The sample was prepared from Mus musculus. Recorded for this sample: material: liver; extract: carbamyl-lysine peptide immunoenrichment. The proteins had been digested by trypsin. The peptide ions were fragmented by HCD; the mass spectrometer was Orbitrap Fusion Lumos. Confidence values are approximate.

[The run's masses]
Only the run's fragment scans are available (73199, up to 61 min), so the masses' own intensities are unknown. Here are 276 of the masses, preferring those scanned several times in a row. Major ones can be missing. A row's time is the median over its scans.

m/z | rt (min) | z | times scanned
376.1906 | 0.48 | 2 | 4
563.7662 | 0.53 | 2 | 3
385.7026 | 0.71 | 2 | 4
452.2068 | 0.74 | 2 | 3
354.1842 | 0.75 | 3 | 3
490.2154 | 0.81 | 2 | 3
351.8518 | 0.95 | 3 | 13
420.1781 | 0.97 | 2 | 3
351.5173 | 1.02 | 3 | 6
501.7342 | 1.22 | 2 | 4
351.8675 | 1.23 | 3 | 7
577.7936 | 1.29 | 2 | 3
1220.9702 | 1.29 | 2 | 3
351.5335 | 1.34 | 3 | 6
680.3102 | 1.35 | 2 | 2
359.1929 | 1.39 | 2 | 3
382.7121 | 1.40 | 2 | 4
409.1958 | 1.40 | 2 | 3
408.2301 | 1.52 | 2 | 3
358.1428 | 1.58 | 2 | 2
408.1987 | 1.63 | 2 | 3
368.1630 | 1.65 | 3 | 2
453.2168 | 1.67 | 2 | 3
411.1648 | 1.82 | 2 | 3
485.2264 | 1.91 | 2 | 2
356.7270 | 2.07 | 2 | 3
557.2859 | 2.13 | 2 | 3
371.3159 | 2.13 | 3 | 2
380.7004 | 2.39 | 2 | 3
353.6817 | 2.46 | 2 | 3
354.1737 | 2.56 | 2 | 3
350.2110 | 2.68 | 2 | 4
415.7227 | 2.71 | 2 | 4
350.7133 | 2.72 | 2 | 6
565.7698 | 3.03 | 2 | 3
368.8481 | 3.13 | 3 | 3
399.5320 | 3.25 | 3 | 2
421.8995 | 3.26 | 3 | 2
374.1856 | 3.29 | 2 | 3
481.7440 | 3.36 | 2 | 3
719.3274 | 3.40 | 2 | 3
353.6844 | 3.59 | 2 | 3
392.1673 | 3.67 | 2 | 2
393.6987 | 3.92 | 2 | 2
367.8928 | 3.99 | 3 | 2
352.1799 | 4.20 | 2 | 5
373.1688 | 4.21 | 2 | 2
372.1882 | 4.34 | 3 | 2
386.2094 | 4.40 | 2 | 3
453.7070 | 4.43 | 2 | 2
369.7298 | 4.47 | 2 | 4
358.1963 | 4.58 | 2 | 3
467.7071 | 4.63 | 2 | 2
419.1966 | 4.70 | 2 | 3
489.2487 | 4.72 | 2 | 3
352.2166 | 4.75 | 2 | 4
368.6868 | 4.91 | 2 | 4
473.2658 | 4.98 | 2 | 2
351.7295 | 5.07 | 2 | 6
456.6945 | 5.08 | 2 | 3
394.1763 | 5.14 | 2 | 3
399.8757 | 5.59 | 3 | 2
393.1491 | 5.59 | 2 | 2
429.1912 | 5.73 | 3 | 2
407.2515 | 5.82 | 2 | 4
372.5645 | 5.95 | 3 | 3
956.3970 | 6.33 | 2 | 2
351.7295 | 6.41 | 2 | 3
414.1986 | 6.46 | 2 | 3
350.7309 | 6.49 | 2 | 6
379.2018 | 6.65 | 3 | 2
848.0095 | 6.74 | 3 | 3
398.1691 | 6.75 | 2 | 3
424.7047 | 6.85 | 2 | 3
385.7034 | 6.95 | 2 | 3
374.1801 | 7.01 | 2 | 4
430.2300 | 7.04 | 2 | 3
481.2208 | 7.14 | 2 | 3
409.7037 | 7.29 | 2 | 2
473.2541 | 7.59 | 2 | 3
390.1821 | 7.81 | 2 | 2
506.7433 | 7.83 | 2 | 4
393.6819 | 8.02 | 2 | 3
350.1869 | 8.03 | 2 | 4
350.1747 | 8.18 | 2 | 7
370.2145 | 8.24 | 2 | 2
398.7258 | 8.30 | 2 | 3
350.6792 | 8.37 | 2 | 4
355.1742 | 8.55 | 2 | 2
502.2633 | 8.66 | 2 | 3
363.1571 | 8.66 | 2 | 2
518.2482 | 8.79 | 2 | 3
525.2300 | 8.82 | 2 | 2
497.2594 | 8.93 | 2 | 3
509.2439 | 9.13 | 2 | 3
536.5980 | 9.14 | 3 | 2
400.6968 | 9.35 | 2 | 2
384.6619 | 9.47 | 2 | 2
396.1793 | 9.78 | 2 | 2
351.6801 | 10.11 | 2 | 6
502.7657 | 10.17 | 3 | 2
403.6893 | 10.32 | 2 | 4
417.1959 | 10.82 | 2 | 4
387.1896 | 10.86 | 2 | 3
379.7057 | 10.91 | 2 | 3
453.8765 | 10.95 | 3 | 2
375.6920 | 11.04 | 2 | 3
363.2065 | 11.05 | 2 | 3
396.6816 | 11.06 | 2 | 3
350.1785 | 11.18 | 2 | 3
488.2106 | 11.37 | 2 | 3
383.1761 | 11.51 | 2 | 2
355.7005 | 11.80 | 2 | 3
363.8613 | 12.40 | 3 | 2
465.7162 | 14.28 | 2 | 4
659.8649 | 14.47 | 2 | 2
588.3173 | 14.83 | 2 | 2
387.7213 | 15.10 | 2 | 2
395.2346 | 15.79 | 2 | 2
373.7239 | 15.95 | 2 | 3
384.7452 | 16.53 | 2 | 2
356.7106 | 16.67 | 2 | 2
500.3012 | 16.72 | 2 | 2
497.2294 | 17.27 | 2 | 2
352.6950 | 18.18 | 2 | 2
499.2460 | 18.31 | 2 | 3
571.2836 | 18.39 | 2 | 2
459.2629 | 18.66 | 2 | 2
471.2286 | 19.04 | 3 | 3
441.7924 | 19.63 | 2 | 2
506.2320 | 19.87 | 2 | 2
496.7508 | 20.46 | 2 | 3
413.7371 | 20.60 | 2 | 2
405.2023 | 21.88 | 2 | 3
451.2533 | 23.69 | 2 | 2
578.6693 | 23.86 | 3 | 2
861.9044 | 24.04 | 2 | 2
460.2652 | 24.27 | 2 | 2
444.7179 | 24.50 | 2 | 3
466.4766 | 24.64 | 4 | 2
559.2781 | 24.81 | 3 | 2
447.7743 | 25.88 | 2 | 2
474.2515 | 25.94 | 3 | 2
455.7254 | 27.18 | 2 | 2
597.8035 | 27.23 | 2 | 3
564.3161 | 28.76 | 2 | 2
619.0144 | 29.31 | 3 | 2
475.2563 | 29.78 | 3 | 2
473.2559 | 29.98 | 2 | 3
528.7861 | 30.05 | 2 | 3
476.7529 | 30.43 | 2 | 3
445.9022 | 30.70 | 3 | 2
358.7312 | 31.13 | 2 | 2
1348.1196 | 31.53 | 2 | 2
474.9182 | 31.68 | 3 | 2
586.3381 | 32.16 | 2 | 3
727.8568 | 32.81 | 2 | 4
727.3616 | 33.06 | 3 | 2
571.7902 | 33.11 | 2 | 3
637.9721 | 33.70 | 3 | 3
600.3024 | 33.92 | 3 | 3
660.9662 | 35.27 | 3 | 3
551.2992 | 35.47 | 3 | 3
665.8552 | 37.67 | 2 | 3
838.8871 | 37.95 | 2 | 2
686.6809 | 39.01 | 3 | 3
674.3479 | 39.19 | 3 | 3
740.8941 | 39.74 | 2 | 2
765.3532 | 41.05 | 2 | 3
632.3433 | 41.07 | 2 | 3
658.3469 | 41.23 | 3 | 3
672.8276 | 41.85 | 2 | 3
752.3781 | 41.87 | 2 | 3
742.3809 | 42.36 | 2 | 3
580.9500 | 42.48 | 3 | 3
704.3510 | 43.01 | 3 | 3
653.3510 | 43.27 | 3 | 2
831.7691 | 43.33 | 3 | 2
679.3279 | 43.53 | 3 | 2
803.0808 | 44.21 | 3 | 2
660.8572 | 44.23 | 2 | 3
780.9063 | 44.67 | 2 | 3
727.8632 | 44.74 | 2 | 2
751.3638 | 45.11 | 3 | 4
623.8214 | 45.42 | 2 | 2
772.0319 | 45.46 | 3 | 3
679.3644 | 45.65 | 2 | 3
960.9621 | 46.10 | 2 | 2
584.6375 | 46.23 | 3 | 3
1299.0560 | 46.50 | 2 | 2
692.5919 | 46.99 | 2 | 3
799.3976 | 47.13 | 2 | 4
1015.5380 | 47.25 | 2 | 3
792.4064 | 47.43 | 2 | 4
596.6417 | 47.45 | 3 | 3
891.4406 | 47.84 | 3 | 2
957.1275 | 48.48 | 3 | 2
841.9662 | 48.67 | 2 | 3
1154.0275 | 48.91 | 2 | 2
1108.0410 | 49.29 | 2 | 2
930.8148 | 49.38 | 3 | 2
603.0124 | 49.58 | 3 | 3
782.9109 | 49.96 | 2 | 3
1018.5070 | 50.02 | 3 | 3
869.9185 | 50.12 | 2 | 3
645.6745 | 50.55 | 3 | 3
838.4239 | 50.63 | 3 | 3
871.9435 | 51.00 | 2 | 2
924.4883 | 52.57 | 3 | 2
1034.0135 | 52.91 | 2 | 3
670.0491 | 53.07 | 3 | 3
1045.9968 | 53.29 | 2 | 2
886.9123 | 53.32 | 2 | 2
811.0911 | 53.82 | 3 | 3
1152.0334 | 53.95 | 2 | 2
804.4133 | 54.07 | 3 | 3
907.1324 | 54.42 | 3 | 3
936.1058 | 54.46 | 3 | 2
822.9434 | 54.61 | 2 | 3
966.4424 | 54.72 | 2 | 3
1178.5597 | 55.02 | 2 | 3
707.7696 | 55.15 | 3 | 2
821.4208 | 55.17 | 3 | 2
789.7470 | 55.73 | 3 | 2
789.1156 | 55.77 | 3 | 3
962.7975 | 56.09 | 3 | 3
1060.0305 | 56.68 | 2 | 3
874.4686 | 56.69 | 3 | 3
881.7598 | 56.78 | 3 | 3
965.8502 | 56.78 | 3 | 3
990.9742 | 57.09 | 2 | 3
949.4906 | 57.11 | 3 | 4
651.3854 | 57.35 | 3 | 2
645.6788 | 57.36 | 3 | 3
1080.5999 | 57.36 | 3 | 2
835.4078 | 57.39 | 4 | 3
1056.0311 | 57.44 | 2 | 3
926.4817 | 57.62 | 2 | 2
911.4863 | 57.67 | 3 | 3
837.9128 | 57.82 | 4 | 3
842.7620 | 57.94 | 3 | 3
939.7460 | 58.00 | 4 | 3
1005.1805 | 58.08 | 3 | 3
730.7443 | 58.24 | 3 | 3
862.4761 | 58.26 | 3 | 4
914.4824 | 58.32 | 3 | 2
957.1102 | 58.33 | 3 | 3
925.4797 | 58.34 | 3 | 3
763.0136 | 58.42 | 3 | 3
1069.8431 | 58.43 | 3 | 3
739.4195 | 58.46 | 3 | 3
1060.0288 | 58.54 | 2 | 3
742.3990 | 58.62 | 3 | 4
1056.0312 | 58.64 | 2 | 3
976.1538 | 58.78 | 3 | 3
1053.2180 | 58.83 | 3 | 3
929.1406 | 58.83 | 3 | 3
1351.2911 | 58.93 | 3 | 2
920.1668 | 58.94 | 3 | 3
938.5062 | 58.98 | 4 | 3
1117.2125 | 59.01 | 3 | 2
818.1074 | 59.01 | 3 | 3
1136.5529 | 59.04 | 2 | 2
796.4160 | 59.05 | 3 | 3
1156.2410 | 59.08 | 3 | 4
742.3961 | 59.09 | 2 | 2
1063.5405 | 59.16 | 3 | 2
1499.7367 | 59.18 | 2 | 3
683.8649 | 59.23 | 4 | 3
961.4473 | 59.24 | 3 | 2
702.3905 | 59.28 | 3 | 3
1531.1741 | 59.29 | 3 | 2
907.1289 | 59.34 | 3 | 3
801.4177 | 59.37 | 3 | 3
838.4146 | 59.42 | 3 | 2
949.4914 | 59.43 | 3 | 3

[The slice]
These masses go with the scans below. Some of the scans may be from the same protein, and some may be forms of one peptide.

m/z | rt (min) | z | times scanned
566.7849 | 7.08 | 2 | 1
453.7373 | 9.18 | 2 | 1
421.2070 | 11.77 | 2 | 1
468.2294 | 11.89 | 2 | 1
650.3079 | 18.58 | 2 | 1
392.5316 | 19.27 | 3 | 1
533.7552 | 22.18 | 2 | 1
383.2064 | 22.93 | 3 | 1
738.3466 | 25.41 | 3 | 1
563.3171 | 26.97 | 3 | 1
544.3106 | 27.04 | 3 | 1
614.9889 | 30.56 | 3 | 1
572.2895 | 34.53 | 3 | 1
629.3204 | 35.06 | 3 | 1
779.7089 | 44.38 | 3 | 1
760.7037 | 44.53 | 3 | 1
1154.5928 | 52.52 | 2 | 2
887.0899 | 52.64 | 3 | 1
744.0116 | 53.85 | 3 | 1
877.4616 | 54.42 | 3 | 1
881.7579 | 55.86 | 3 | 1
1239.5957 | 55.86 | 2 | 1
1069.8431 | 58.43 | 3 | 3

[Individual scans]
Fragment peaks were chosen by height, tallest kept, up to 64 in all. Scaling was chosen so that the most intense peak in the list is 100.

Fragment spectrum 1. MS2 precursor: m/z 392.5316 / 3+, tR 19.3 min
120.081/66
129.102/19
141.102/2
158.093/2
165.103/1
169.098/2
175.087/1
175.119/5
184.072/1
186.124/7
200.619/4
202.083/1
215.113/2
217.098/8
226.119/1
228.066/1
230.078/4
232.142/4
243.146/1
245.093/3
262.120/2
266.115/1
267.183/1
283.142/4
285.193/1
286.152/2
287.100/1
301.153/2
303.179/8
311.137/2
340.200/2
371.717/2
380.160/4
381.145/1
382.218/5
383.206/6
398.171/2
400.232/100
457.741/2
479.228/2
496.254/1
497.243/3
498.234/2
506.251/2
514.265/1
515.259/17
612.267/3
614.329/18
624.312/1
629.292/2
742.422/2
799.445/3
Matches:
#1 FNDGKVDPAGR (99%)
From: Regucalcin (Rgn, Q64374)
Fragment ions: y(1) (175.119), y(2) (232.142), y(3) (303.179), y(4) (400.232), y(4) 2+ (200.619), y(5) (515.259), y(6) (614.329), y(7) (742.422), y(7) 2+ (371.717), y(8) (799.445), y(9) 2+ (457.741), b(2) (262.120), y(1)-NH3 (158.093), y(2)-NH3 (215.113), y(3)-NH3 (286.152), y(4)-NH3 (383.206), y(5)-H2O (497.243), y(5)-NH3 (498.234), y(10)-NH3 2+ (506.251), b(2)-NH3 (245.093), internal PA-CO (141.102), internal PA (169.098), internal GK (186.124), internal ND-CO (202.083), internal PAG (226.119), internal ND (230.078), internal GKV (285.193), internal NDG (287.100), internal DGK (301.153), immonium F (120.081)

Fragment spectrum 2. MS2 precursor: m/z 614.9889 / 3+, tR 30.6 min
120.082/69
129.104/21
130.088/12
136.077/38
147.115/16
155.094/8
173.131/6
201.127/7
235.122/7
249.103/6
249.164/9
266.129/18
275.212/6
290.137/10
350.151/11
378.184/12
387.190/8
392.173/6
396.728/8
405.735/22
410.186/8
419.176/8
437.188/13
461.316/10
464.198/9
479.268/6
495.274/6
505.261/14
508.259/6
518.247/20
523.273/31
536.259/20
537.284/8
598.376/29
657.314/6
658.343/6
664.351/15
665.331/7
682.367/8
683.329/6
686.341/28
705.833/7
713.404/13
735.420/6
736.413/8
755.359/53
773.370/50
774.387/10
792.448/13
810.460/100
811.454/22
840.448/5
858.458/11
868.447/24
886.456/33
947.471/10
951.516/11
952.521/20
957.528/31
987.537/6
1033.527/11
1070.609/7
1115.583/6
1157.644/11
Matches:
#1 HQGSLYSLFPDHSVKK (99%)
From: Regucalcin (Rgn, Q64374)
Fragment ions: y(1) (147.115), y(2) (275.212), y(4) (461.316), y(5) (598.376), y(6) (713.404), y(7) (810.460), y(7) 2+ (405.735), y(8) (957.528), y(8) 2+ (479.268), y(9) (1070.609), y(10) (1157.644), b(2) (266.129), b(4) (410.186), b(5) (523.273), b(6) (686.341), b(7) (773.370), b(7) 2+ (387.190), b(8) (886.456), b(9) (1033.527), y(1)-H2O (129.104), y(1)-NH3 (130.088), y(7)-H2O (792.448), y(7)-H2O 2+ (396.728), b(2)-NH3 (249.103), b(4)-H2O (392.173), b(5)-H2O (505.261), b(7)-H2O (755.359), b(7)-H2O 2+ (378.184), b(8)-H2O (868.447), b(9)-H2O 2+ (508.259), b(12)-NH3 2+ (683.329), a(5) (495.274), a(6) (658.343), a(8) (858.458), internal SL-CO (173.131), internal SL (201.127), internal PDH (350.151), internal PDHS (437.188), internal PDHSV (536.259), internal PDHSVK (664.351), immonium F (120.082), immonium Y (136.077)

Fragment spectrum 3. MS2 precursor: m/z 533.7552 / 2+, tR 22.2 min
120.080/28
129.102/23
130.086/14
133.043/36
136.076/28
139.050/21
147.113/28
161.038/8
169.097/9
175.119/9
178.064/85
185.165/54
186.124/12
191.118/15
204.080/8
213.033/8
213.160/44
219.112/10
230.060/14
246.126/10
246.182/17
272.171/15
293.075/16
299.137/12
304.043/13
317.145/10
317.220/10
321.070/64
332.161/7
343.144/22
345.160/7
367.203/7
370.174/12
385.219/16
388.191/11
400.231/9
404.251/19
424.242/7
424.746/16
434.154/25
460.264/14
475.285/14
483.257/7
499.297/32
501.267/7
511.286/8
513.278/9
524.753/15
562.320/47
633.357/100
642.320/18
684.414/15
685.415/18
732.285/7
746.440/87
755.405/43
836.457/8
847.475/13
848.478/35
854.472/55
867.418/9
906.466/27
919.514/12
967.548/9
Matches:
#1 C(cam)C(cam)LASASAVK (99%)
From: Threonine synthase-like 2 (Thnsl2, Q80W22)
Fragment ions: y(1) (147.113), y(2) (246.182), y(3) (317.220), y(4) (404.251), y(5) (475.285), y(6) (562.320), y(7) (633.357), y(8) (746.440), y(9) (906.466), b(2) (321.070), b(3) (434.154), y(1)-H2O (129.102), y(1)-NH3 (130.086), b(7)-H2O (732.285), a(1) (133.043), a(2) (293.075), precursor-H2O 2+ (524.753), internal ASAS (317.145), internal C(cam)LA (345.160)
Looks chimeric with: VLVLEQHTK (2+), giving b(2) (213.160), y(3) (385.219), y(4) (513.278), y(5) (642.320), y(6) (755.405), y(7) (854.472)

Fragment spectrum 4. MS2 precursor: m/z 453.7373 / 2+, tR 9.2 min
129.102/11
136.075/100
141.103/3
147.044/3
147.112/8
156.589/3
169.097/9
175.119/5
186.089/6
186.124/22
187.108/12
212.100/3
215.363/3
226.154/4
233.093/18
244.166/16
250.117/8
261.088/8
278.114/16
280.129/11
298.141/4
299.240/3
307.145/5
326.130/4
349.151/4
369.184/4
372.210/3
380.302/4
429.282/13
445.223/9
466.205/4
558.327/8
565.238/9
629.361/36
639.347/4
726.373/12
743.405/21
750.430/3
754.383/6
Matches:
#1 YNAEK(cam)PK (75%)
#2 none of these (25%)
From: Catalase (Cat, P24270), if the peptide is right
Fragment ions: y(1) (147.112), y(2) (244.166), y(3) (429.282), y(4) (558.327), y(5) (629.361), y(6) (743.405), y(6) 2+ (372.210), b(2) (278.114), b(3) (349.151), y(1)-H2O (129.102), y(2)-H2O (226.154), y(6)-NH3 (726.373), b(2)-NH3 (261.088), a(2) (250.117), precursor-NH3 2+ (445.223), internal NA (186.089), immonium Y (136.075)

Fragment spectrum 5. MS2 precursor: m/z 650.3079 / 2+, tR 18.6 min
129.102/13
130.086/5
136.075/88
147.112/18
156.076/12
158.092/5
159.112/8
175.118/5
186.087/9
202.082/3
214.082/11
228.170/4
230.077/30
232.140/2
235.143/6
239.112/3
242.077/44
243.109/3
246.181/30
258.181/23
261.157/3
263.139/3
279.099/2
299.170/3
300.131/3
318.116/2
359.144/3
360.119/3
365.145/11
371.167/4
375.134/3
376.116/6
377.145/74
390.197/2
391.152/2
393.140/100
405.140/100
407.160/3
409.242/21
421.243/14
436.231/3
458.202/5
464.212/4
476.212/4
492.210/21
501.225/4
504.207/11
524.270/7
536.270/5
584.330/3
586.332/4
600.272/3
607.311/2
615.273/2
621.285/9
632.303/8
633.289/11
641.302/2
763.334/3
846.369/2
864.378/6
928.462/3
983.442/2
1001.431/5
Matches:
#1 NAIHTYTQAGSH (95%)
From: Catalase (Cat, P24270)
Fragment ions: y(1) (156.076), y(2) (243.109), y(3) (300.131), y(4) (371.167), y(6) (600.272), y(7) (763.334), y(8) (864.378), y(9) (1001.431), y(9) 2+ (501.225), b(2) (186.087), b(3) (299.170), b(4) (436.231), y(8)-H2O (846.369), b(9)-NH3 (983.442), a(2) (158.092), precursor-H2O 2+ (641.302), immonium Y (136.075)

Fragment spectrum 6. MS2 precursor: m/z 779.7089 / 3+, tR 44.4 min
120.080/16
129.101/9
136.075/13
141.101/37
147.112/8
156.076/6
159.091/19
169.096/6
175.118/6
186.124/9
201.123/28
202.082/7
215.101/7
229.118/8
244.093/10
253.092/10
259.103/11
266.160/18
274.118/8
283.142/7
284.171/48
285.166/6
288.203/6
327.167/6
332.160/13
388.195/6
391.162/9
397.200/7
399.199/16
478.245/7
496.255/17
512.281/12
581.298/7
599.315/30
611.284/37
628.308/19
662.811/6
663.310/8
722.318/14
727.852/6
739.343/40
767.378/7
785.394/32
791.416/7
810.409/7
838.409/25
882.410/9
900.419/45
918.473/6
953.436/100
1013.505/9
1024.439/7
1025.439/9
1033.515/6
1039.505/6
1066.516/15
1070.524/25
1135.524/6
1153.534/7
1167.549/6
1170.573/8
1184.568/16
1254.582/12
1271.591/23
Matches:
#1 (cam)-KYFDQVDISNGLDWSLDHK (50%)
#2 K(cam)YFDQVDISNGLDWSLDHK (40%)
From: Regucalcin (Rgn, Q64374)
Fragment ions (best match): y(1) (147.112), y(2) (284.171), y(3) (399.199), y(4) (512.281), y(5) (599.315), y(6) (785.394), y(7) (900.419), y(8) (1013.505), y(9) (1070.524), y(10) (1184.568), y(11) (1271.591), b(1) (186.124), b(3) (496.255), b(4) (611.284), b(5) (739.343), b(6) (838.409), b(7) (953.436), b(8) (1066.516), b(11) 2+ (662.811), y(1)-H2O (129.101), y(2)-H2O (266.160), y(5)-H2O (581.298), y(6)-H2O (767.378), y(7)-H2O (882.410), y(10)-NH3 (1167.549), y(11)-NH3 (1254.582), b(2)-NH3 (332.160), b(3)-H2O (478.245), b(5)-NH3 (722.318), a(6) (810.409), internal IS (201.123), internal SN (202.082), internal VD (215.101), internal DI (229.118), internal DQ (244.093), internal DH (253.092), internal SNG (259.103), internal WS (274.118), internal FDQ (391.162), immonium F (120.080), immonium Y (136.075), immonium W (159.091), b(11) 2+ M+1 (663.310)

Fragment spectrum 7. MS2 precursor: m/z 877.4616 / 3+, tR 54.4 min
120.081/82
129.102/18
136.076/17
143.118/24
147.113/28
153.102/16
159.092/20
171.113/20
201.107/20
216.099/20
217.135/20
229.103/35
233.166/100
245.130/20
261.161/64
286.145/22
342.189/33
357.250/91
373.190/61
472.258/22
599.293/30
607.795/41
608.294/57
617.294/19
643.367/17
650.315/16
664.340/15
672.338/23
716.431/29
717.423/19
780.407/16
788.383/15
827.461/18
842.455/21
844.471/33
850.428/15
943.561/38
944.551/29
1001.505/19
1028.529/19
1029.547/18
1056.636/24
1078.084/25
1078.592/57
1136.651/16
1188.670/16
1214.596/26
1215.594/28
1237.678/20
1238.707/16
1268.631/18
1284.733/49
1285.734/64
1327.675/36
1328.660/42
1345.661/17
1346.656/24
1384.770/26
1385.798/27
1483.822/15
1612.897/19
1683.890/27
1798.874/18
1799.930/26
Matches:
#1 AVAWLHDHAGSSIPMLVQAAN(deam)SLLK (25%)
#2 AVAWLHDHAGSSIPMLVQ(deam)AANSLLK (15%)
#3 none of these (60%)
From: von Willebrand factor A domain-containing protein 5A (Vwa5a, Q99KC8), if the peptide is right
Fragment ions (best match): y(1) (147.113), y(7) (717.423), y(9) (944.551), y(11) (1188.670), y(12) (1285.734), y(12) 2+ (643.367), b(2) (171.113), b(9) (1001.505), b(13) (1345.661), b(20) 2+ (1028.529), y(1)-H2O (129.102), y(8)-H2O (827.461), y(17)-NH3 (1683.890), y(17)-NH3 2+ (842.455), b(2)-H2O (153.102), b(12)-H2O 2+ (607.795), b(13)-H2O (1327.675), b(13)-H2O 2+ (664.340), a(2) (143.118), internal AGS (216.099), internal IPM (342.189), internal MLVQ (472.258), immonium W (159.092), b(12)-H2O 2+ M+1 (608.294), b(13) M+1 (1346.656)

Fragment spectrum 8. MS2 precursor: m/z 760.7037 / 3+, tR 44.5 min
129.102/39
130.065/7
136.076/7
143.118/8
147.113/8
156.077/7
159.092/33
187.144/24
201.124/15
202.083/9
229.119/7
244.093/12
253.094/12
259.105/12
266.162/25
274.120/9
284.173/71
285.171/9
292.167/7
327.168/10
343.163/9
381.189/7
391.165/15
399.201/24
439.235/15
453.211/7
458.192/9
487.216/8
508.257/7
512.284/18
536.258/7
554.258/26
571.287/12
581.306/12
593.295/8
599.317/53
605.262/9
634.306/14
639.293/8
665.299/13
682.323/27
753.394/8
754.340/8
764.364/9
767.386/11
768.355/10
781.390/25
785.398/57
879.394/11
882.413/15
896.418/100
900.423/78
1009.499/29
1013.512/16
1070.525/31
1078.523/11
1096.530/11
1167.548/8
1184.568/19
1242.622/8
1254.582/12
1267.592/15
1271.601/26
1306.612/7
Matches:
#1 KYFDQVDISNGLDWSLDHK (99%)
From: Regucalcin (Rgn, Q64374)
Fragment ions: y(1) (147.113), y(2) (284.173), y(3) (399.201), y(4) (512.284), y(5) (599.317), y(6) (785.398), y(7) (900.423), y(8) (1013.512), y(9) (1070.525), y(10) (1184.568), y(11) (1271.601), b(2) (292.167), b(3) (439.235), b(4) (554.258), b(5) (682.323), b(6) (781.390), b(7) (896.418), b(8) (1009.499), b(9) (1096.530), b(11) (1267.592), b(11) 2+ (634.306), y(1)-H2O (129.102), y(2)-H2O (266.162), y(3)-H2O (381.189), y(5)-H2O (581.306), y(6)-H2O (767.386), y(7)-H2O (882.413), y(10)-NH3 (1167.548), y(11)-NH3 (1254.582), b(4)-H2O (536.258), b(5)-NH3 (665.299), b(6)-NH3 (764.364), b(7)-NH3 (879.394), b(9)-H2O (1078.523), a(6) (753.394), internal IS (201.124), internal SN (202.083), internal DI (229.119), internal DQ (244.093), internal DH (253.094), internal SNG (259.105), internal WS (274.120), internal DQV (343.163), internal FDQ (391.165), internal SLDH (453.211), internal DQVD (458.192), immonium Y (136.076), immonium W (159.092)

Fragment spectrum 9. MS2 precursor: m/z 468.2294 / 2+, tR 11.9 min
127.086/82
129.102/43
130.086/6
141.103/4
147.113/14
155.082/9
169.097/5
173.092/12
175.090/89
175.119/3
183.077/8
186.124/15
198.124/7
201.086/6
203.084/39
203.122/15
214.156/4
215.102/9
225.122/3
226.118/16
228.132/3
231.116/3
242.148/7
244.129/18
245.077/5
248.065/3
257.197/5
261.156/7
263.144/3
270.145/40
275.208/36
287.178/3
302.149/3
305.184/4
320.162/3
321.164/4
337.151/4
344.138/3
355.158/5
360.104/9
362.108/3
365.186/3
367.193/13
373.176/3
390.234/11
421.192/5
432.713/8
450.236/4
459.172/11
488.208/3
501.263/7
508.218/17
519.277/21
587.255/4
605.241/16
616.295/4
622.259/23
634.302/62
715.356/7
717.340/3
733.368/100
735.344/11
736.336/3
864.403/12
Matches:
#1 AMVDEDKK (99%)
From: Regucalcin (Rgn, Q64374)
Fragment ions: y(1) (147.113), y(2) (275.208), y(3) (390.234), y(4) (519.277), y(5) (634.302), y(6) (733.368), y(6) 2+ (367.193), y(7) (864.403), y(7) 2+ (432.713), b(2) (203.084), b(3) (302.149), y(1)-H2O (129.102), y(1)-NH3 (130.086), y(2)-H2O (257.197), y(4)-H2O (501.263), y(5)-H2O (616.295), y(6)-H2O (715.356), a(2) (175.090), internal MV-CO (203.122), internal VD (215.102), internal MV (231.116), internal DK (244.129), internal DE (245.077), internal DED (360.104), internal VDED (459.172)

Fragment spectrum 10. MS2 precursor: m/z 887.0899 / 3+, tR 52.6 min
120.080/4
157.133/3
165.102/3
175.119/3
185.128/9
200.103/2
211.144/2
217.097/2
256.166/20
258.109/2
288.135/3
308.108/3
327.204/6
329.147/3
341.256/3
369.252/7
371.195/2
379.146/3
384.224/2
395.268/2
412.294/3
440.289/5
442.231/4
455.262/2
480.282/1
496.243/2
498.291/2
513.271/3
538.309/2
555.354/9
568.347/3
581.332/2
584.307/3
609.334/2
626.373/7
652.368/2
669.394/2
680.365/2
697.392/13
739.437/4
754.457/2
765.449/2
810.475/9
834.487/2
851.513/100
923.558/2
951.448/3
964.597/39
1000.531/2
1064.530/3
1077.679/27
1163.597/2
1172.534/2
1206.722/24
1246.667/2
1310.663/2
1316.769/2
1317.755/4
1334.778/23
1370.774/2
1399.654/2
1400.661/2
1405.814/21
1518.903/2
Matches:
#1 FC(cam)ALNWENQSVFVLAM(ox)VDEDKK (90%)
From: Regucalcin (Rgn, Q64374)
Fragment ions: y(8) (951.448), y(9) (1064.530), y(10) (1163.597), y(11) (1310.663), b(2) (308.108), b(3) (379.146), y(9)-CH4SO (1000.531), y(11)-CH4SO (1246.667), immonium F (120.080)
Looks chimeric with: ALALAQEILPQAPIAVR (2+), giving y(1) (175.119), b(2) (185.128), b(3) (256.166), b(4) (369.252), b(5) (440.289), b(6) (568.347), b(7) (697.392), y(7) (754.457), b(8) (810.475), y(8) (851.513), b(9) (923.558), y(9) (964.597), y(10) (1077.679), y(11) (1206.722), y(12) (1334.778), y(13) (1405.814), y(14) (1518.903)

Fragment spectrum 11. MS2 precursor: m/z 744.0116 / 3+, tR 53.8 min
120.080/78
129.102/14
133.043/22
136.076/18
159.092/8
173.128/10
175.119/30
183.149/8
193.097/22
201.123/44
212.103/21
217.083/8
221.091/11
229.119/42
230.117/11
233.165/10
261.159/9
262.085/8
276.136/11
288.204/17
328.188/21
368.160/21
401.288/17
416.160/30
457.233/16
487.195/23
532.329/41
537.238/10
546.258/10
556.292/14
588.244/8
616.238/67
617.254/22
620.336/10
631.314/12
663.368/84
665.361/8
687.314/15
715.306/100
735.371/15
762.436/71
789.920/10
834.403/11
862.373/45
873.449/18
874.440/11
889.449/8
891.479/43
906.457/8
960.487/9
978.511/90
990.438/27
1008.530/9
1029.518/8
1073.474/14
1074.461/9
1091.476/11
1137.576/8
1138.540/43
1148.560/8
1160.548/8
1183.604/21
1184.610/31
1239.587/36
Matches:
#1 DYHAEVFQTC(cam)SEVMMLIR at M+1 (99%)
From: Enoyl-CoA hydratase domain-containing protein 3, mitochondrial (Echdc3, Q9D7J9)
Fragment ions: y(1) (175.119), y(2) (288.204), y(3) (401.288), y(4) (532.329), y(5) (663.368), y(6) (762.436), y(7) (891.479), y(8) (978.511), y(9) (1138.540), y(10) (1239.587), b(3) (416.160), b(4) (487.195), b(5) (616.238), b(6) (715.306), b(7) (862.373), b(8) (990.438), b(9) (1091.476), b(9)-H2O (1073.474), b(9)-NH3 (1074.461), b(9)-H2O 2+ (537.238), b(10)-H2O 2+ (617.254), a(5) (588.244), a(6) (687.314), internal EV-CO (201.123), internal SE (217.083), internal EV (229.119), internal TC(cam) (262.085), internal FQ (276.136), immonium F (120.080), immonium C(cam) (133.043), immonium Y (136.076)

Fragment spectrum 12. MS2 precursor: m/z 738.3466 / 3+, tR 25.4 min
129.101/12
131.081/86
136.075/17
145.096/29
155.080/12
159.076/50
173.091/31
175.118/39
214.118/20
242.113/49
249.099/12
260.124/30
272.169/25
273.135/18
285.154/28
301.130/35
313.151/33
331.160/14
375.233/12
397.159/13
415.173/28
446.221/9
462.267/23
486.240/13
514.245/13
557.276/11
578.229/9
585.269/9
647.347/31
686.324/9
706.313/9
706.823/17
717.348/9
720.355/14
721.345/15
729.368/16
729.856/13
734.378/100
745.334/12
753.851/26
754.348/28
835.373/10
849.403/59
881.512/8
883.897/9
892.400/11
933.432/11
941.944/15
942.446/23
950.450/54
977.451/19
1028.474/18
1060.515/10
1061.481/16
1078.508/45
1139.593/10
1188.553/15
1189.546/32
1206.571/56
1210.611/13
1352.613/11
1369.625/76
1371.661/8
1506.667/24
Matches:
#1 SATAVNYHYQQTDSGQSSIR (99%)
From: Threonine synthase-like 2 (Thnsl2, Q80W22)
Fragment ions: y(1) (175.118), y(3) (375.233), y(4) (462.267), y(6) (647.347), y(7) (734.378), y(8) (849.403), y(9) (950.450), y(10) (1078.508), y(11) (1206.571), y(12) (1369.625), y(13) (1506.667), y(13) 2+ (753.851), y(14) 2+ (835.373), y(15) 2+ (892.400), y(16) 2+ (941.944), y(17) 2+ (977.451), b(2) (159.076), b(3) (260.124), b(4) (331.160), y(7)-NH3 (717.348), y(9)-NH3 (933.432), y(10)-H2O (1060.515), y(10)-NH3 (1061.481), y(11)-H2O (1188.553), y(11)-NH3 (1189.546), y(12)-NH3 (1352.613), y(13)-NH3 2+ (745.334), y(15)-NH3 2+ (883.897), b(3)-H2O (242.113), b(4)-H2O (313.151), a(2) (131.081), internal AT-CO (145.096), internal AT-H2O (155.080), internal AT (173.091), internal VN (214.118), internal YH-CO (273.135), internal AVN (285.154), internal YH (301.130), internal NYH (415.173), immonium Y (136.075), y(13) 2+ M+1 (754.348), y(16) 2+ M+1 (942.446)

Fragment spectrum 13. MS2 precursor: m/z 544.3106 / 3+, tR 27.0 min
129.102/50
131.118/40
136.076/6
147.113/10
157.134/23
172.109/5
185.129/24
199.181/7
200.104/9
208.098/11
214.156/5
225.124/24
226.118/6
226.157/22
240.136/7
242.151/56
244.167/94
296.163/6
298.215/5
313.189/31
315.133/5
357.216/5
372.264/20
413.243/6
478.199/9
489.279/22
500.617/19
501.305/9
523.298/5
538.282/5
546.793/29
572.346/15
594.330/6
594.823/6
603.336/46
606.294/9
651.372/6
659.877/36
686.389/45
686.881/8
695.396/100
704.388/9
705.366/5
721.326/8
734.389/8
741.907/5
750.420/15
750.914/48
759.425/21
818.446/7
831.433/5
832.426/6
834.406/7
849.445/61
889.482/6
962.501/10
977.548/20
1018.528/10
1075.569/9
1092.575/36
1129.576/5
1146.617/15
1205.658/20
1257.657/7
Matches:
#1 IQALLDKYNAEKPK (99%)
From: Catalase (Cat, P24270)
Fragment ions: y(1) (147.113), y(2) (244.167), y(3) (372.264), y(4) (501.305), y(5) (572.346), y(6) (686.389), y(7) (849.445), y(8) (977.548), y(8) 2+ (489.279), y(9) (1092.575), y(9) 2+ (546.793), y(10) (1205.658), y(10) 2+ (603.336), y(11) 2+ (659.877), y(12) 2+ (695.396), y(13) 2+ (759.425), b(2) (242.151), b(3) (313.189), y(1)-H2O (129.102), y(2)-H2O (226.157), y(7)-H2O (831.433), y(7)-NH3 (832.426), y(9)-NH3 2+ (538.282), y(10)-H2O 2+ (594.330), y(10)-NH3 2+ (594.823), y(12)-NH3 2+ (686.881), y(13)-H2O 2+ (750.420), y(13)-NH3 2+ (750.914), b(2)-NH3 (225.124), b(3)-NH3 (296.163), a(2) (214.156), internal AL-CO (157.134), internal QA-CO (172.109), internal AL (185.129), internal QA (200.104), internal ALL (298.215), internal NAE (315.133), internal LDK (357.216), internal ALLD (413.243), internal YNAE (478.199), immonium Y (136.076)

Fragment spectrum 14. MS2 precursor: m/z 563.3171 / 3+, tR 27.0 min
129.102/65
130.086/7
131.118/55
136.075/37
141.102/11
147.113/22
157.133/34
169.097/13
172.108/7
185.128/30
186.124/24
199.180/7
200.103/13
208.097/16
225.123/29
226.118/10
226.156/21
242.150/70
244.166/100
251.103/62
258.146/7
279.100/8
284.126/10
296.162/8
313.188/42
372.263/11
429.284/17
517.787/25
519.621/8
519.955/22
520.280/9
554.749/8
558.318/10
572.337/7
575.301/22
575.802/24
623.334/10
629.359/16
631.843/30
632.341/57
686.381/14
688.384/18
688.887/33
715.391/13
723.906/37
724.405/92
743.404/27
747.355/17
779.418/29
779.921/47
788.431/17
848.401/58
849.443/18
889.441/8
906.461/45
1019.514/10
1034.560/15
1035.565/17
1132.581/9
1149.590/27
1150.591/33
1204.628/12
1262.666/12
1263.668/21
Compared with scan 13, this peptide measures about 57.02 Da heavier. The peaks in common include that scan's b(2), b(3), y(1) and y(2). Shifted by that mass: scan 13's y(3) to 429.284, y(4) to 558.318, y(5) to 629.359, y(6) to 743.404, y(7) to 906.461.
Matches:
#1 IQALLDKYNAEK(cam)PK (75%)
#2 none of these (25%)
From: Catalase (Cat, P24270), if the peptide is right
Fragment ions: y(1) (147.113), y(2) (244.166), y(3) (429.284), y(4) (558.318), y(5) (629.359), y(6) (743.404), y(7) (906.461), y(8) (1034.560), y(8) 2+ (517.787), y(9) (1149.590), y(9) 2+ (575.301), y(10) (1262.666), y(10) 2+ (631.843), y(11) 2+ (688.384), y(12) 2+ (723.906), b(2) (242.150), b(3) (313.188), y(1)-H2O (129.102), y(1)-NH3 (130.086), y(2)-H2O (226.156), y(7)-NH3 (889.441), y(9)-NH3 (1132.581), y(10)-NH3 2+ (623.334), y(12)-NH3 2+ (715.391), y(13)-NH3 2+ (779.418), b(2)-NH3 (225.123), b(3)-NH3 (296.162), internal AL-CO (157.133), internal QA-CO (172.108), internal AL (185.128), internal QA (200.103), internal LDKY (520.280), immonium Y (136.075), y(9) 2+ M+1 (575.802), y(13)-NH3 2+ M+1 (779.921), y(8) M+1 (1035.565), y(9) M+1 (1150.591)

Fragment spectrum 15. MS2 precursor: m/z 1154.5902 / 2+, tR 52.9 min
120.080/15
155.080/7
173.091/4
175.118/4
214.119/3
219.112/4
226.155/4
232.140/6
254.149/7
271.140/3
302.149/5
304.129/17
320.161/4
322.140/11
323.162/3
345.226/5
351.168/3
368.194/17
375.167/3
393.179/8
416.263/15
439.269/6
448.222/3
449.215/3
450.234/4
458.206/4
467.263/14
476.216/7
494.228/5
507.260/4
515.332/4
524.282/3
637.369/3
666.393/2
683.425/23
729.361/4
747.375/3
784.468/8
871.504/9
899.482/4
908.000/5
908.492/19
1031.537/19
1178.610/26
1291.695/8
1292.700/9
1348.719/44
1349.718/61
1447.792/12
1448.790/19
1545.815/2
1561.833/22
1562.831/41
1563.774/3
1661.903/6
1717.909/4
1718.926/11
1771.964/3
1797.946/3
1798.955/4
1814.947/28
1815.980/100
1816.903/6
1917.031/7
Matches:
#1 SSFATPGVNVGLFC(cam)STPAVALGR (99%)
From: Enoyl-CoA hydratase domain-containing protein 3, mitochondrial (Echdc3, Q9D7J9)
Fragment ions: y(1) (175.118), y(2) (232.140), y(3) (345.226), y(4) (416.263), y(5) (515.332), y(7) (683.425), y(8) (784.468), y(9) (871.504), y(10) (1031.537), y(11) (1178.610), y(12) (1291.695), y(13) (1348.719), y(14) (1447.792), y(15) (1561.833), y(17) (1717.909), y(18) (1814.947), y(18) 2+ (908.000), b(3) (322.140), b(4) (393.179), b(5) (494.228), b(8) (747.375), y(7)-NH3 (666.393), y(18)-NH3 (1797.946), y(18)-NH3 2+ (899.482), b(3)-H2O (304.129), b(4)-H2O (375.167), b(5)-H2O (476.216), b(8)-H2O (729.361), internal PG (155.080), internal VN (214.119), internal FA (219.112), internal PGV (254.149), internal GVN (271.140), internal FAT-H2O (302.149), internal FAT (320.161), internal PGVN (368.194), internal PGVNV (467.263), internal PGVNVG (524.282), immonium F (120.080), y(12) M+1 (1292.700), y(13) M+1 (1349.718), y(14) M+1 (1448.790), y(18)-NH3 M+1 (1798.955)

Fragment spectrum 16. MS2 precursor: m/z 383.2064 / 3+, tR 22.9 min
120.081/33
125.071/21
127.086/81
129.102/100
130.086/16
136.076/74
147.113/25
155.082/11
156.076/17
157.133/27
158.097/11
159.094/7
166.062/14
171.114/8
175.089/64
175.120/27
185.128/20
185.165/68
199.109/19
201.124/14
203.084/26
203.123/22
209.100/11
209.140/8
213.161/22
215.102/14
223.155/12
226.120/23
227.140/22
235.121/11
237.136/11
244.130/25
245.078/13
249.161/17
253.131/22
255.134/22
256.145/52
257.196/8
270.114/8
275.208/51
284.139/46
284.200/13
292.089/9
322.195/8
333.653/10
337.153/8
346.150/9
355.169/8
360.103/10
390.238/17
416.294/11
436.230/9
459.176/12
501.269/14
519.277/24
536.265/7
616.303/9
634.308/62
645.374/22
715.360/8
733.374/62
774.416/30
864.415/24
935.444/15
Relative to scan 9, this peptide measures about 212.15 Da heavier. Shared peaks include that scan's y(1), y(2), y(3), y(4), y(5), y(6) and y(7).
Matches:
#1 VLAMVDEDKK (99%)
From: Regucalcin (Rgn, Q64374)
Fragment ions: y(1) (147.113), y(2) (275.208), y(3) (390.238), y(4) (519.277), y(5) (634.308), y(6) (733.374), y(7) (864.415), y(8) (935.444), b(2) (213.161), b(3) (284.200), y(1)-H2O (129.102), y(1)-NH3 (130.086), y(2)-H2O (257.196), y(4)-H2O (501.269), y(5)-H2O (616.303), y(6)-H2O (715.360), a(2) (185.165), internal DED (360.103), internal VDED (459.176)

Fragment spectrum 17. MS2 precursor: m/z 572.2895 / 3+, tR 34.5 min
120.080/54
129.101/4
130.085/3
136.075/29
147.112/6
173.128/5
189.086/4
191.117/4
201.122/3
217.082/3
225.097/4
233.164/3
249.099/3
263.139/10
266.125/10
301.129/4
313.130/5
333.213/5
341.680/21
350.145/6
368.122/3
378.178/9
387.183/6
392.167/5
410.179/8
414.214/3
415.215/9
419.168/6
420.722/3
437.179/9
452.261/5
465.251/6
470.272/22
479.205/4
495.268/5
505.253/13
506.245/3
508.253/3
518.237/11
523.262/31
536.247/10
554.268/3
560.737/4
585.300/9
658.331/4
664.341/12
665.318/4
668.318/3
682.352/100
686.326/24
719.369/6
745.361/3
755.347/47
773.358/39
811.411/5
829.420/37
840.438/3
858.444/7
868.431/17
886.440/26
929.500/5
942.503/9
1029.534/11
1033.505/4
Relative to scan 2, this peptide measures about 128.10 Da lighter. The peaks in common include scan 2's b(4), b(5), b(6), b(7), b(7) 2+, b(8), b(9) and y(1). Shifted by that mass, divided by the ion's charge: scan 2's y(4) to 333.213 (y(3) here), y(5) to 470.272 (y(4) here), y(6) to 585.300 (y(5) here), y(7) to 682.352 (y(6) here), y(7) 2+ to 341.680 (y(6) 2+ here).
Matches:
#1 HQGSLYSLFPDHSVK (99%)
From: Regucalcin (Rgn, Q64374)
Fragment ions: y(1) (147.112), y(3) (333.213), y(4) (470.272), y(5) (585.300), y(6) (682.352), y(6) 2+ (341.680), y(7) (829.420), y(7) 2+ (415.215), y(8) (942.503), y(9) (1029.534), b(2) (266.125), b(4) (410.179), b(5) (523.262), b(6) (686.326), b(7) (773.358), b(7) 2+ (387.183), b(8) (886.440), b(9) (1033.505), y(1)-H2O (129.101), y(1)-NH3 (130.085), y(4)-H2O (452.261), y(6)-H2O (664.341), y(7)-H2O (811.411), b(2)-NH3 (249.099), b(4)-H2O (392.167), b(5)-H2O (505.253), b(6)-H2O (668.318), b(7)-H2O (755.347), b(7)-H2O 2+ (378.178), b(8)-H2O (868.431), b(9)-H2O 2+ (508.253), a(5) (495.268), a(6) (658.331), a(7) (745.361), a(8) (858.444), internal SL-CO (173.128), internal SL (201.122), internal HS (225.097), internal PDH (350.145), internal PDHS (437.179), internal PDHSV (536.247), immonium F (120.080), immonium Y (136.075)

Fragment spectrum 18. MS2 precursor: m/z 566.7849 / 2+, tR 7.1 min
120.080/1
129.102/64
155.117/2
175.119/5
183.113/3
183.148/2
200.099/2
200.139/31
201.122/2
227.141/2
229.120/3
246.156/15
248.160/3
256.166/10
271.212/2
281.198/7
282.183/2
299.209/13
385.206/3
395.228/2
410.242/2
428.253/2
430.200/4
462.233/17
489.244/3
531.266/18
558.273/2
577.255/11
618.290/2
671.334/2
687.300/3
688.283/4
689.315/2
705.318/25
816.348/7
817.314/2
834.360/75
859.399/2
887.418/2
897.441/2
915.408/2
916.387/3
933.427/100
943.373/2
Matches:
#1 AKVEQDSEAR (99%)
From: Serine beta-lactamase-like protein LACTB, mitochondrial (Lactb, Q9EP89)
Fragment ions: y(1) (175.119), y(2) (246.156), y(4) (462.233), y(5) (577.255), y(6) (705.318), y(7) (834.360), y(8) (933.427), y(9) 2+ (531.266), b(2) (200.139), b(3) (299.209), b(4) (428.253), b(6) (671.334), b(8) (887.418), y(6)-H2O (687.300), y(6)-NH3 (688.283), y(7)-H2O (816.348), y(8)-H2O (915.408), b(2)-NH3 (183.113), b(3)-H2O (281.198), b(3)-NH3 (282.183), b(4)-H2O (410.242), a(3) (271.212), precursor-NH3 2+ (558.273), internal VE-CO (201.122), internal VE (229.120)

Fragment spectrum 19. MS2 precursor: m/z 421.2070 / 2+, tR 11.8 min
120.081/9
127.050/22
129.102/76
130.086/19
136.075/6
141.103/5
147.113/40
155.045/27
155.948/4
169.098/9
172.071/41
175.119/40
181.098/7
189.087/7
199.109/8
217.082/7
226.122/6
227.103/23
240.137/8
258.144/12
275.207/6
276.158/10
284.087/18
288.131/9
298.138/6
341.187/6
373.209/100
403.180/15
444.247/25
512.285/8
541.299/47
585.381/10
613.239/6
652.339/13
Matches:
#1 GNEPAPEK (99%)
From: Stromal membrane-associated protein 2 (Smap2, Q7TN29)
Fragment ions: y(1) (147.113), y(2) (276.158), y(3) (373.209), y(4) (444.247), y(5) (541.299), b(2) (172.071), y(1)-H2O (129.102), y(1)-NH3 (130.086), y(2)-H2O (258.144), y(6)-H2O (652.339), b(2)-NH3 (155.045), b(3)-NH3 (284.087), internal PA-CO (141.103), internal PA (169.098), internal EP-CO (199.109), internal EP (227.103), internal EPA (298.138)

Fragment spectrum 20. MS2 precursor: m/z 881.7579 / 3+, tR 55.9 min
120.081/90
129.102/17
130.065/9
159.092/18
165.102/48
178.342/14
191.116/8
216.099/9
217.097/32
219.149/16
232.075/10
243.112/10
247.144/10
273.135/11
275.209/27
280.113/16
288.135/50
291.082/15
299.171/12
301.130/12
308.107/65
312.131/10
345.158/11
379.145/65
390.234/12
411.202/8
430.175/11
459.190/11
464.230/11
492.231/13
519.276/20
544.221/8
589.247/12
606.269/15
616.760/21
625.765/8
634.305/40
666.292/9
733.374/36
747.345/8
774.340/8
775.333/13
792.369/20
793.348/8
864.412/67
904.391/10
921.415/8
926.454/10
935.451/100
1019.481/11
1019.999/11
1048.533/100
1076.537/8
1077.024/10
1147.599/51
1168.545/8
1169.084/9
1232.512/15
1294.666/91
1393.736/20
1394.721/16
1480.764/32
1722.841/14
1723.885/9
Relative to scan 10, this peptide measures about 16.00 Da lighter. The peaks in common include scan 10's b(2) and b(3). Shifted by that mass: that scan's y(8) to 935.451, y(9) to 1048.533, y(10) to 1147.599, y(11) to 1294.666.
Matches:
#1 FC(cam)ALNWENQSVFVLAMVDEDKK (99%)
From: Regucalcin (Rgn, Q64374)
Fragment ions: y(2) (275.209), y(3) (390.234), y(4) (519.276), y(5) (634.305), y(6) (733.374), y(7) (864.412), y(8) (935.451), y(9) (1048.533), y(10) (1147.599), y(11) (1294.666), y(12) (1393.736), y(13) (1480.764), y(16) 2+ (926.454), y(18) 2+ (1076.537), b(2) (308.107), b(3) (379.145), b(4) (492.231), b(5) (606.269), y(1)-H2O (129.102), b(5)-NH3 (589.247), b(6)-H2O (774.340), b(6)-NH3 (775.333), b(10)-H2O (1232.512), a(2) (280.113), a(4) (464.230), internal QS (216.099), internal VF-CO (219.149), internal C(cam)A (232.075), internal VF (247.144), internal NW-CO (273.135), internal ALN (299.171), internal NW (301.130), internal C(cam)AL (345.158), internal NWE (430.175), immonium F (120.081), immonium W (159.092)

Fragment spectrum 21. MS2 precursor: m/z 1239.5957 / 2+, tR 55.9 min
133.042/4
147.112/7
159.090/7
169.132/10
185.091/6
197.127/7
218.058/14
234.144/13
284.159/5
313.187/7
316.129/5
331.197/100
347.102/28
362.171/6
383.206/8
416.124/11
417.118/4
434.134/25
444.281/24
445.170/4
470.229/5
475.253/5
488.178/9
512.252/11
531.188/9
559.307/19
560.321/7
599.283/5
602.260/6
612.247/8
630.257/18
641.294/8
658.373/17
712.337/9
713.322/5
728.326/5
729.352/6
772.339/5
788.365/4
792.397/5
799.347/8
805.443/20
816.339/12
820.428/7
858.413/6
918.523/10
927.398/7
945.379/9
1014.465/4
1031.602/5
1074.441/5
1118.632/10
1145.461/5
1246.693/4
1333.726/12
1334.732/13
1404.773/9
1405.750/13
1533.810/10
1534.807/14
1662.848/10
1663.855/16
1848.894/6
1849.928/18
Matches:
#1 C(cam)GESPVWEEASQSLLFVDIPSK (99%)
From: Regucalcin (Rgn, Q64374)
Fragment ions: y(1) (147.112), y(2) (234.144), y(3) (331.197), y(4) (444.281), y(5) (559.307), y(6) (658.373), y(7) (805.443), y(8) (918.523), y(9) (1031.602), y(10) (1118.632), y(11) (1246.693), y(12) (1333.726), y(13) (1404.773), y(14) (1533.810), y(15) (1662.848), b(2) (218.058), b(3) (347.102), b(4) (434.134), b(5) (531.188), b(6) (630.257), b(7) (816.339), b(8) (945.379), b(9) (1074.441), b(10) (1145.461), y(3)-H2O (313.187), b(4)-H2O (416.124), b(6)-H2O (612.247), a(1) (133.042), a(6) (602.260), internal PV-CO (169.132), internal SP (185.091), internal PV (197.127), internal SPV (284.159), internal WE (316.129), internal FVD (362.171), internal PVW (383.206), internal WEE (445.170), internal LFVD (475.253), internal PVWE (512.252), internal PVWEE (641.294), immonium W (159.090), y(12) M+1 (1334.732), y(14) M+1 (1534.807), y(15) M+1 (1663.855)

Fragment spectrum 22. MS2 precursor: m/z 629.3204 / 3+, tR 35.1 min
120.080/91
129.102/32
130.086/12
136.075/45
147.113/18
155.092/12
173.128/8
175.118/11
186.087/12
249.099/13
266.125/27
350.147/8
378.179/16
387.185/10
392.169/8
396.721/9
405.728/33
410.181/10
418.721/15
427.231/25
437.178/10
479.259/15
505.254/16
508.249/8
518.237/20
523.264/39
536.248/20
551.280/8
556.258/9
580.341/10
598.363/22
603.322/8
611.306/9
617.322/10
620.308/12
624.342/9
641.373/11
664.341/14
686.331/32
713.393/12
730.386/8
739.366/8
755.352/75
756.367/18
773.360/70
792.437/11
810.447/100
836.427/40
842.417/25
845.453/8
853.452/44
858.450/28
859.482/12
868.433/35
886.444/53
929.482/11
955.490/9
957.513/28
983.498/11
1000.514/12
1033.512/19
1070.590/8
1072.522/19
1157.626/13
Matches:
#1 HQGSLYSLFPDHSVK(carb)K (50%)
#2 none of these (50%)
From: Regucalcin (Rgn, Q64374), if the peptide is right
Fragment ions: y(1) (147.113), y(5) (641.373), y(7) (853.452), y(7) 2+ (427.231), y(8) (1000.514), b(2) (266.125), b(4) (410.181), b(5) (523.264), b(6) (686.331), b(7) (773.360), b(7) 2+ (387.185), b(8) (886.444), b(9) (1033.512), y(1)-H2O (129.102), y(1)-NH3 (130.086), y(5)-NH3 (624.342), y(6)-NH3 (739.366), y(7)-NH3 (836.427), y(7)-NH3 2+ (418.721), y(8)-NH3 (983.498), y(12)-NH3 2+ (730.386), b(2)-NH3 (249.099), b(4)-H2O (392.169), b(5)-H2O (505.254), b(7)-H2O (755.352), b(7)-H2O 2+ (378.179), b(8)-H2O (868.433), b(9)-H2O 2+ (508.249), a(8) (858.450), internal QG (186.087), internal PDH (350.147), internal PDHS (437.178), internal PDHSV (536.248), immonium F (120.080), immonium Y (136.075)

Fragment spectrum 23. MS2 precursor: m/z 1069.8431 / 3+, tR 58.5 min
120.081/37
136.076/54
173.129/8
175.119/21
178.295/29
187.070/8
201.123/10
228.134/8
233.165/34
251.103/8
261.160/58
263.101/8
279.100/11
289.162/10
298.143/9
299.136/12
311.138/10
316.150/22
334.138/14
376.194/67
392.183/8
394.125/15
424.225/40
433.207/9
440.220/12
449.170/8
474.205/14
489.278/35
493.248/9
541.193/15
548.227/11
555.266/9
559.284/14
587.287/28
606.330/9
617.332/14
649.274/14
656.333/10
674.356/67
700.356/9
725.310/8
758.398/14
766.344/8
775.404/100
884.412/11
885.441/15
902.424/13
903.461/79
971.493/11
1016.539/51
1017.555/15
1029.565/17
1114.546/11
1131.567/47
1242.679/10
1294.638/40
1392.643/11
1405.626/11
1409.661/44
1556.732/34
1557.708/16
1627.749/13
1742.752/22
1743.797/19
Matches:
#1 IFYYIDSLSYTVDAFDYDLQTGQISNR (99%)
From: Regucalcin (Rgn, Q64374)
Fragment ions: y(1) (175.119), y(2) (289.162), y(3) (376.194), y(4) (489.278), y(5) (617.332), y(6) (674.356), y(7) (775.404), y(8) (903.461), y(9) (1016.539), y(10) (1131.567), y(11) (1294.638), y(12) (1409.661), y(13) (1556.732), y(14) (1627.749), y(24) 2+ (1392.643), b(2) (261.160), b(3) (424.225), b(4) (587.287), b(7) (902.424), y(8)-H2O (885.441), y(10)-NH3 (1114.546), b(7)-H2O (884.412), a(2) (233.165), internal SL-CO (173.129), internal DA (187.070), internal SL (201.123), internal SY (251.103), internal FD (263.101), internal DY (279.100), internal FY (311.138), internal IDS (316.150), internal DAF (334.138), internal YID (392.183), internal DYD (394.125), internal VDAF (433.207), internal YYI (440.220), internal FDYD (541.193), immonium F (120.081), immonium Y (136.076)

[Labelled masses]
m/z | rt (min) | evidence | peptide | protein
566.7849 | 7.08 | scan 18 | AKVEQDSEAR | Lactb
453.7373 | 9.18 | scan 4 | YNAEK(cam)PK (uncertain) | Cat, if the peptide is right
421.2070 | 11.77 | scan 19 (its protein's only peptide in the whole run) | GNEPAPEK | Smap2 (rests on one peptide)
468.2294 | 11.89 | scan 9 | AMVDEDKK | Rgn
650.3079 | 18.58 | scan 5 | NAIHTYTQAGSH | Cat
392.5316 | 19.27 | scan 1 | FNDGKVDPAGR | Rgn
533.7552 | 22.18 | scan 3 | C(cam)C(cam)LASASAVK | Thnsl2
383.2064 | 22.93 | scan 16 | VLAMVDEDKK | Rgn
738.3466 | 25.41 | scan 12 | SATAVNYHYQQTDSGQSSIR | Thnsl2
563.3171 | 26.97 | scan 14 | IQALLDKYNAEK(cam)PK (uncertain) | Cat, if the peptide is right
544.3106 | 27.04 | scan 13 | IQALLDKYNAEKPK | Cat
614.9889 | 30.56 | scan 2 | HQGSLYSLFPDHSVKK | Rgn
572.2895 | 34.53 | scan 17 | HQGSLYSLFPDHSVK | Rgn
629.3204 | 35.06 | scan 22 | HQGSLYSLFPDHSVK(carb)K (only a guess) | Rgn, if the peptide is right
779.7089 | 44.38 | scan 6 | (cam)-KYFDQVDISNGLDWSLDHK (site uncertain) | Rgn
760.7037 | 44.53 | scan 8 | KYFDQVDISNGLDWSLDHK | Rgn
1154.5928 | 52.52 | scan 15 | SSFATPGVNVGLFC(cam)STPAVALGR | Echdc3
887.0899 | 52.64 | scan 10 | FC(cam)ALNWENQSVFVLAM(ox)VDEDKK | Rgn
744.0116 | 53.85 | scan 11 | DYHAEVFQTC(cam)SEVMMLIR at M+1 | Echdc3
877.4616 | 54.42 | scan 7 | AVAWLHDHAGSSIPMLVQAAN(deam)SLLK (only a guess) | Vwa5a, if the peptide is right
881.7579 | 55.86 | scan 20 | FC(cam)ALNWENQSVFVLAMVDEDKK | Rgn
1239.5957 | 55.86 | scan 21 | C(cam)GESPVWEEASQSLLFVDIPSK | Rgn
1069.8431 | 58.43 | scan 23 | IFYYIDSLSYTVDAFDYDLQTGQISNR | Rgn

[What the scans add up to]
- Scans 1, 2, 6, 8, 9, 10, 16, 17, 20, 21 and 23: 9 peptides of Regucalcin (Rgn, Q64374). These scans cover residues 16-37, 77-98, 102-112 and 130-190 of its 299 residues. Scan 22 may belong here too.
- Scans 3 and 12: 2 peptides of Threonine synthase-like 2 (Thnsl2, Q80W22). These scans cover residues 393-422 of its 483 residues.
- Scans 5 and 13: 2 peptides of Catalase (Cat, P24270). These scans cover residues 493-518 of its 527 residues. Scans 4 and 14 may belong here too.
- Scans 11 and 15: 2 peptides of Enoyl-CoA hydratase domain-containing protein 3, mitochondrial (Echdc3, Q9D7J9). These scans cover residues 119-136 and 170-192 of its 300 residues.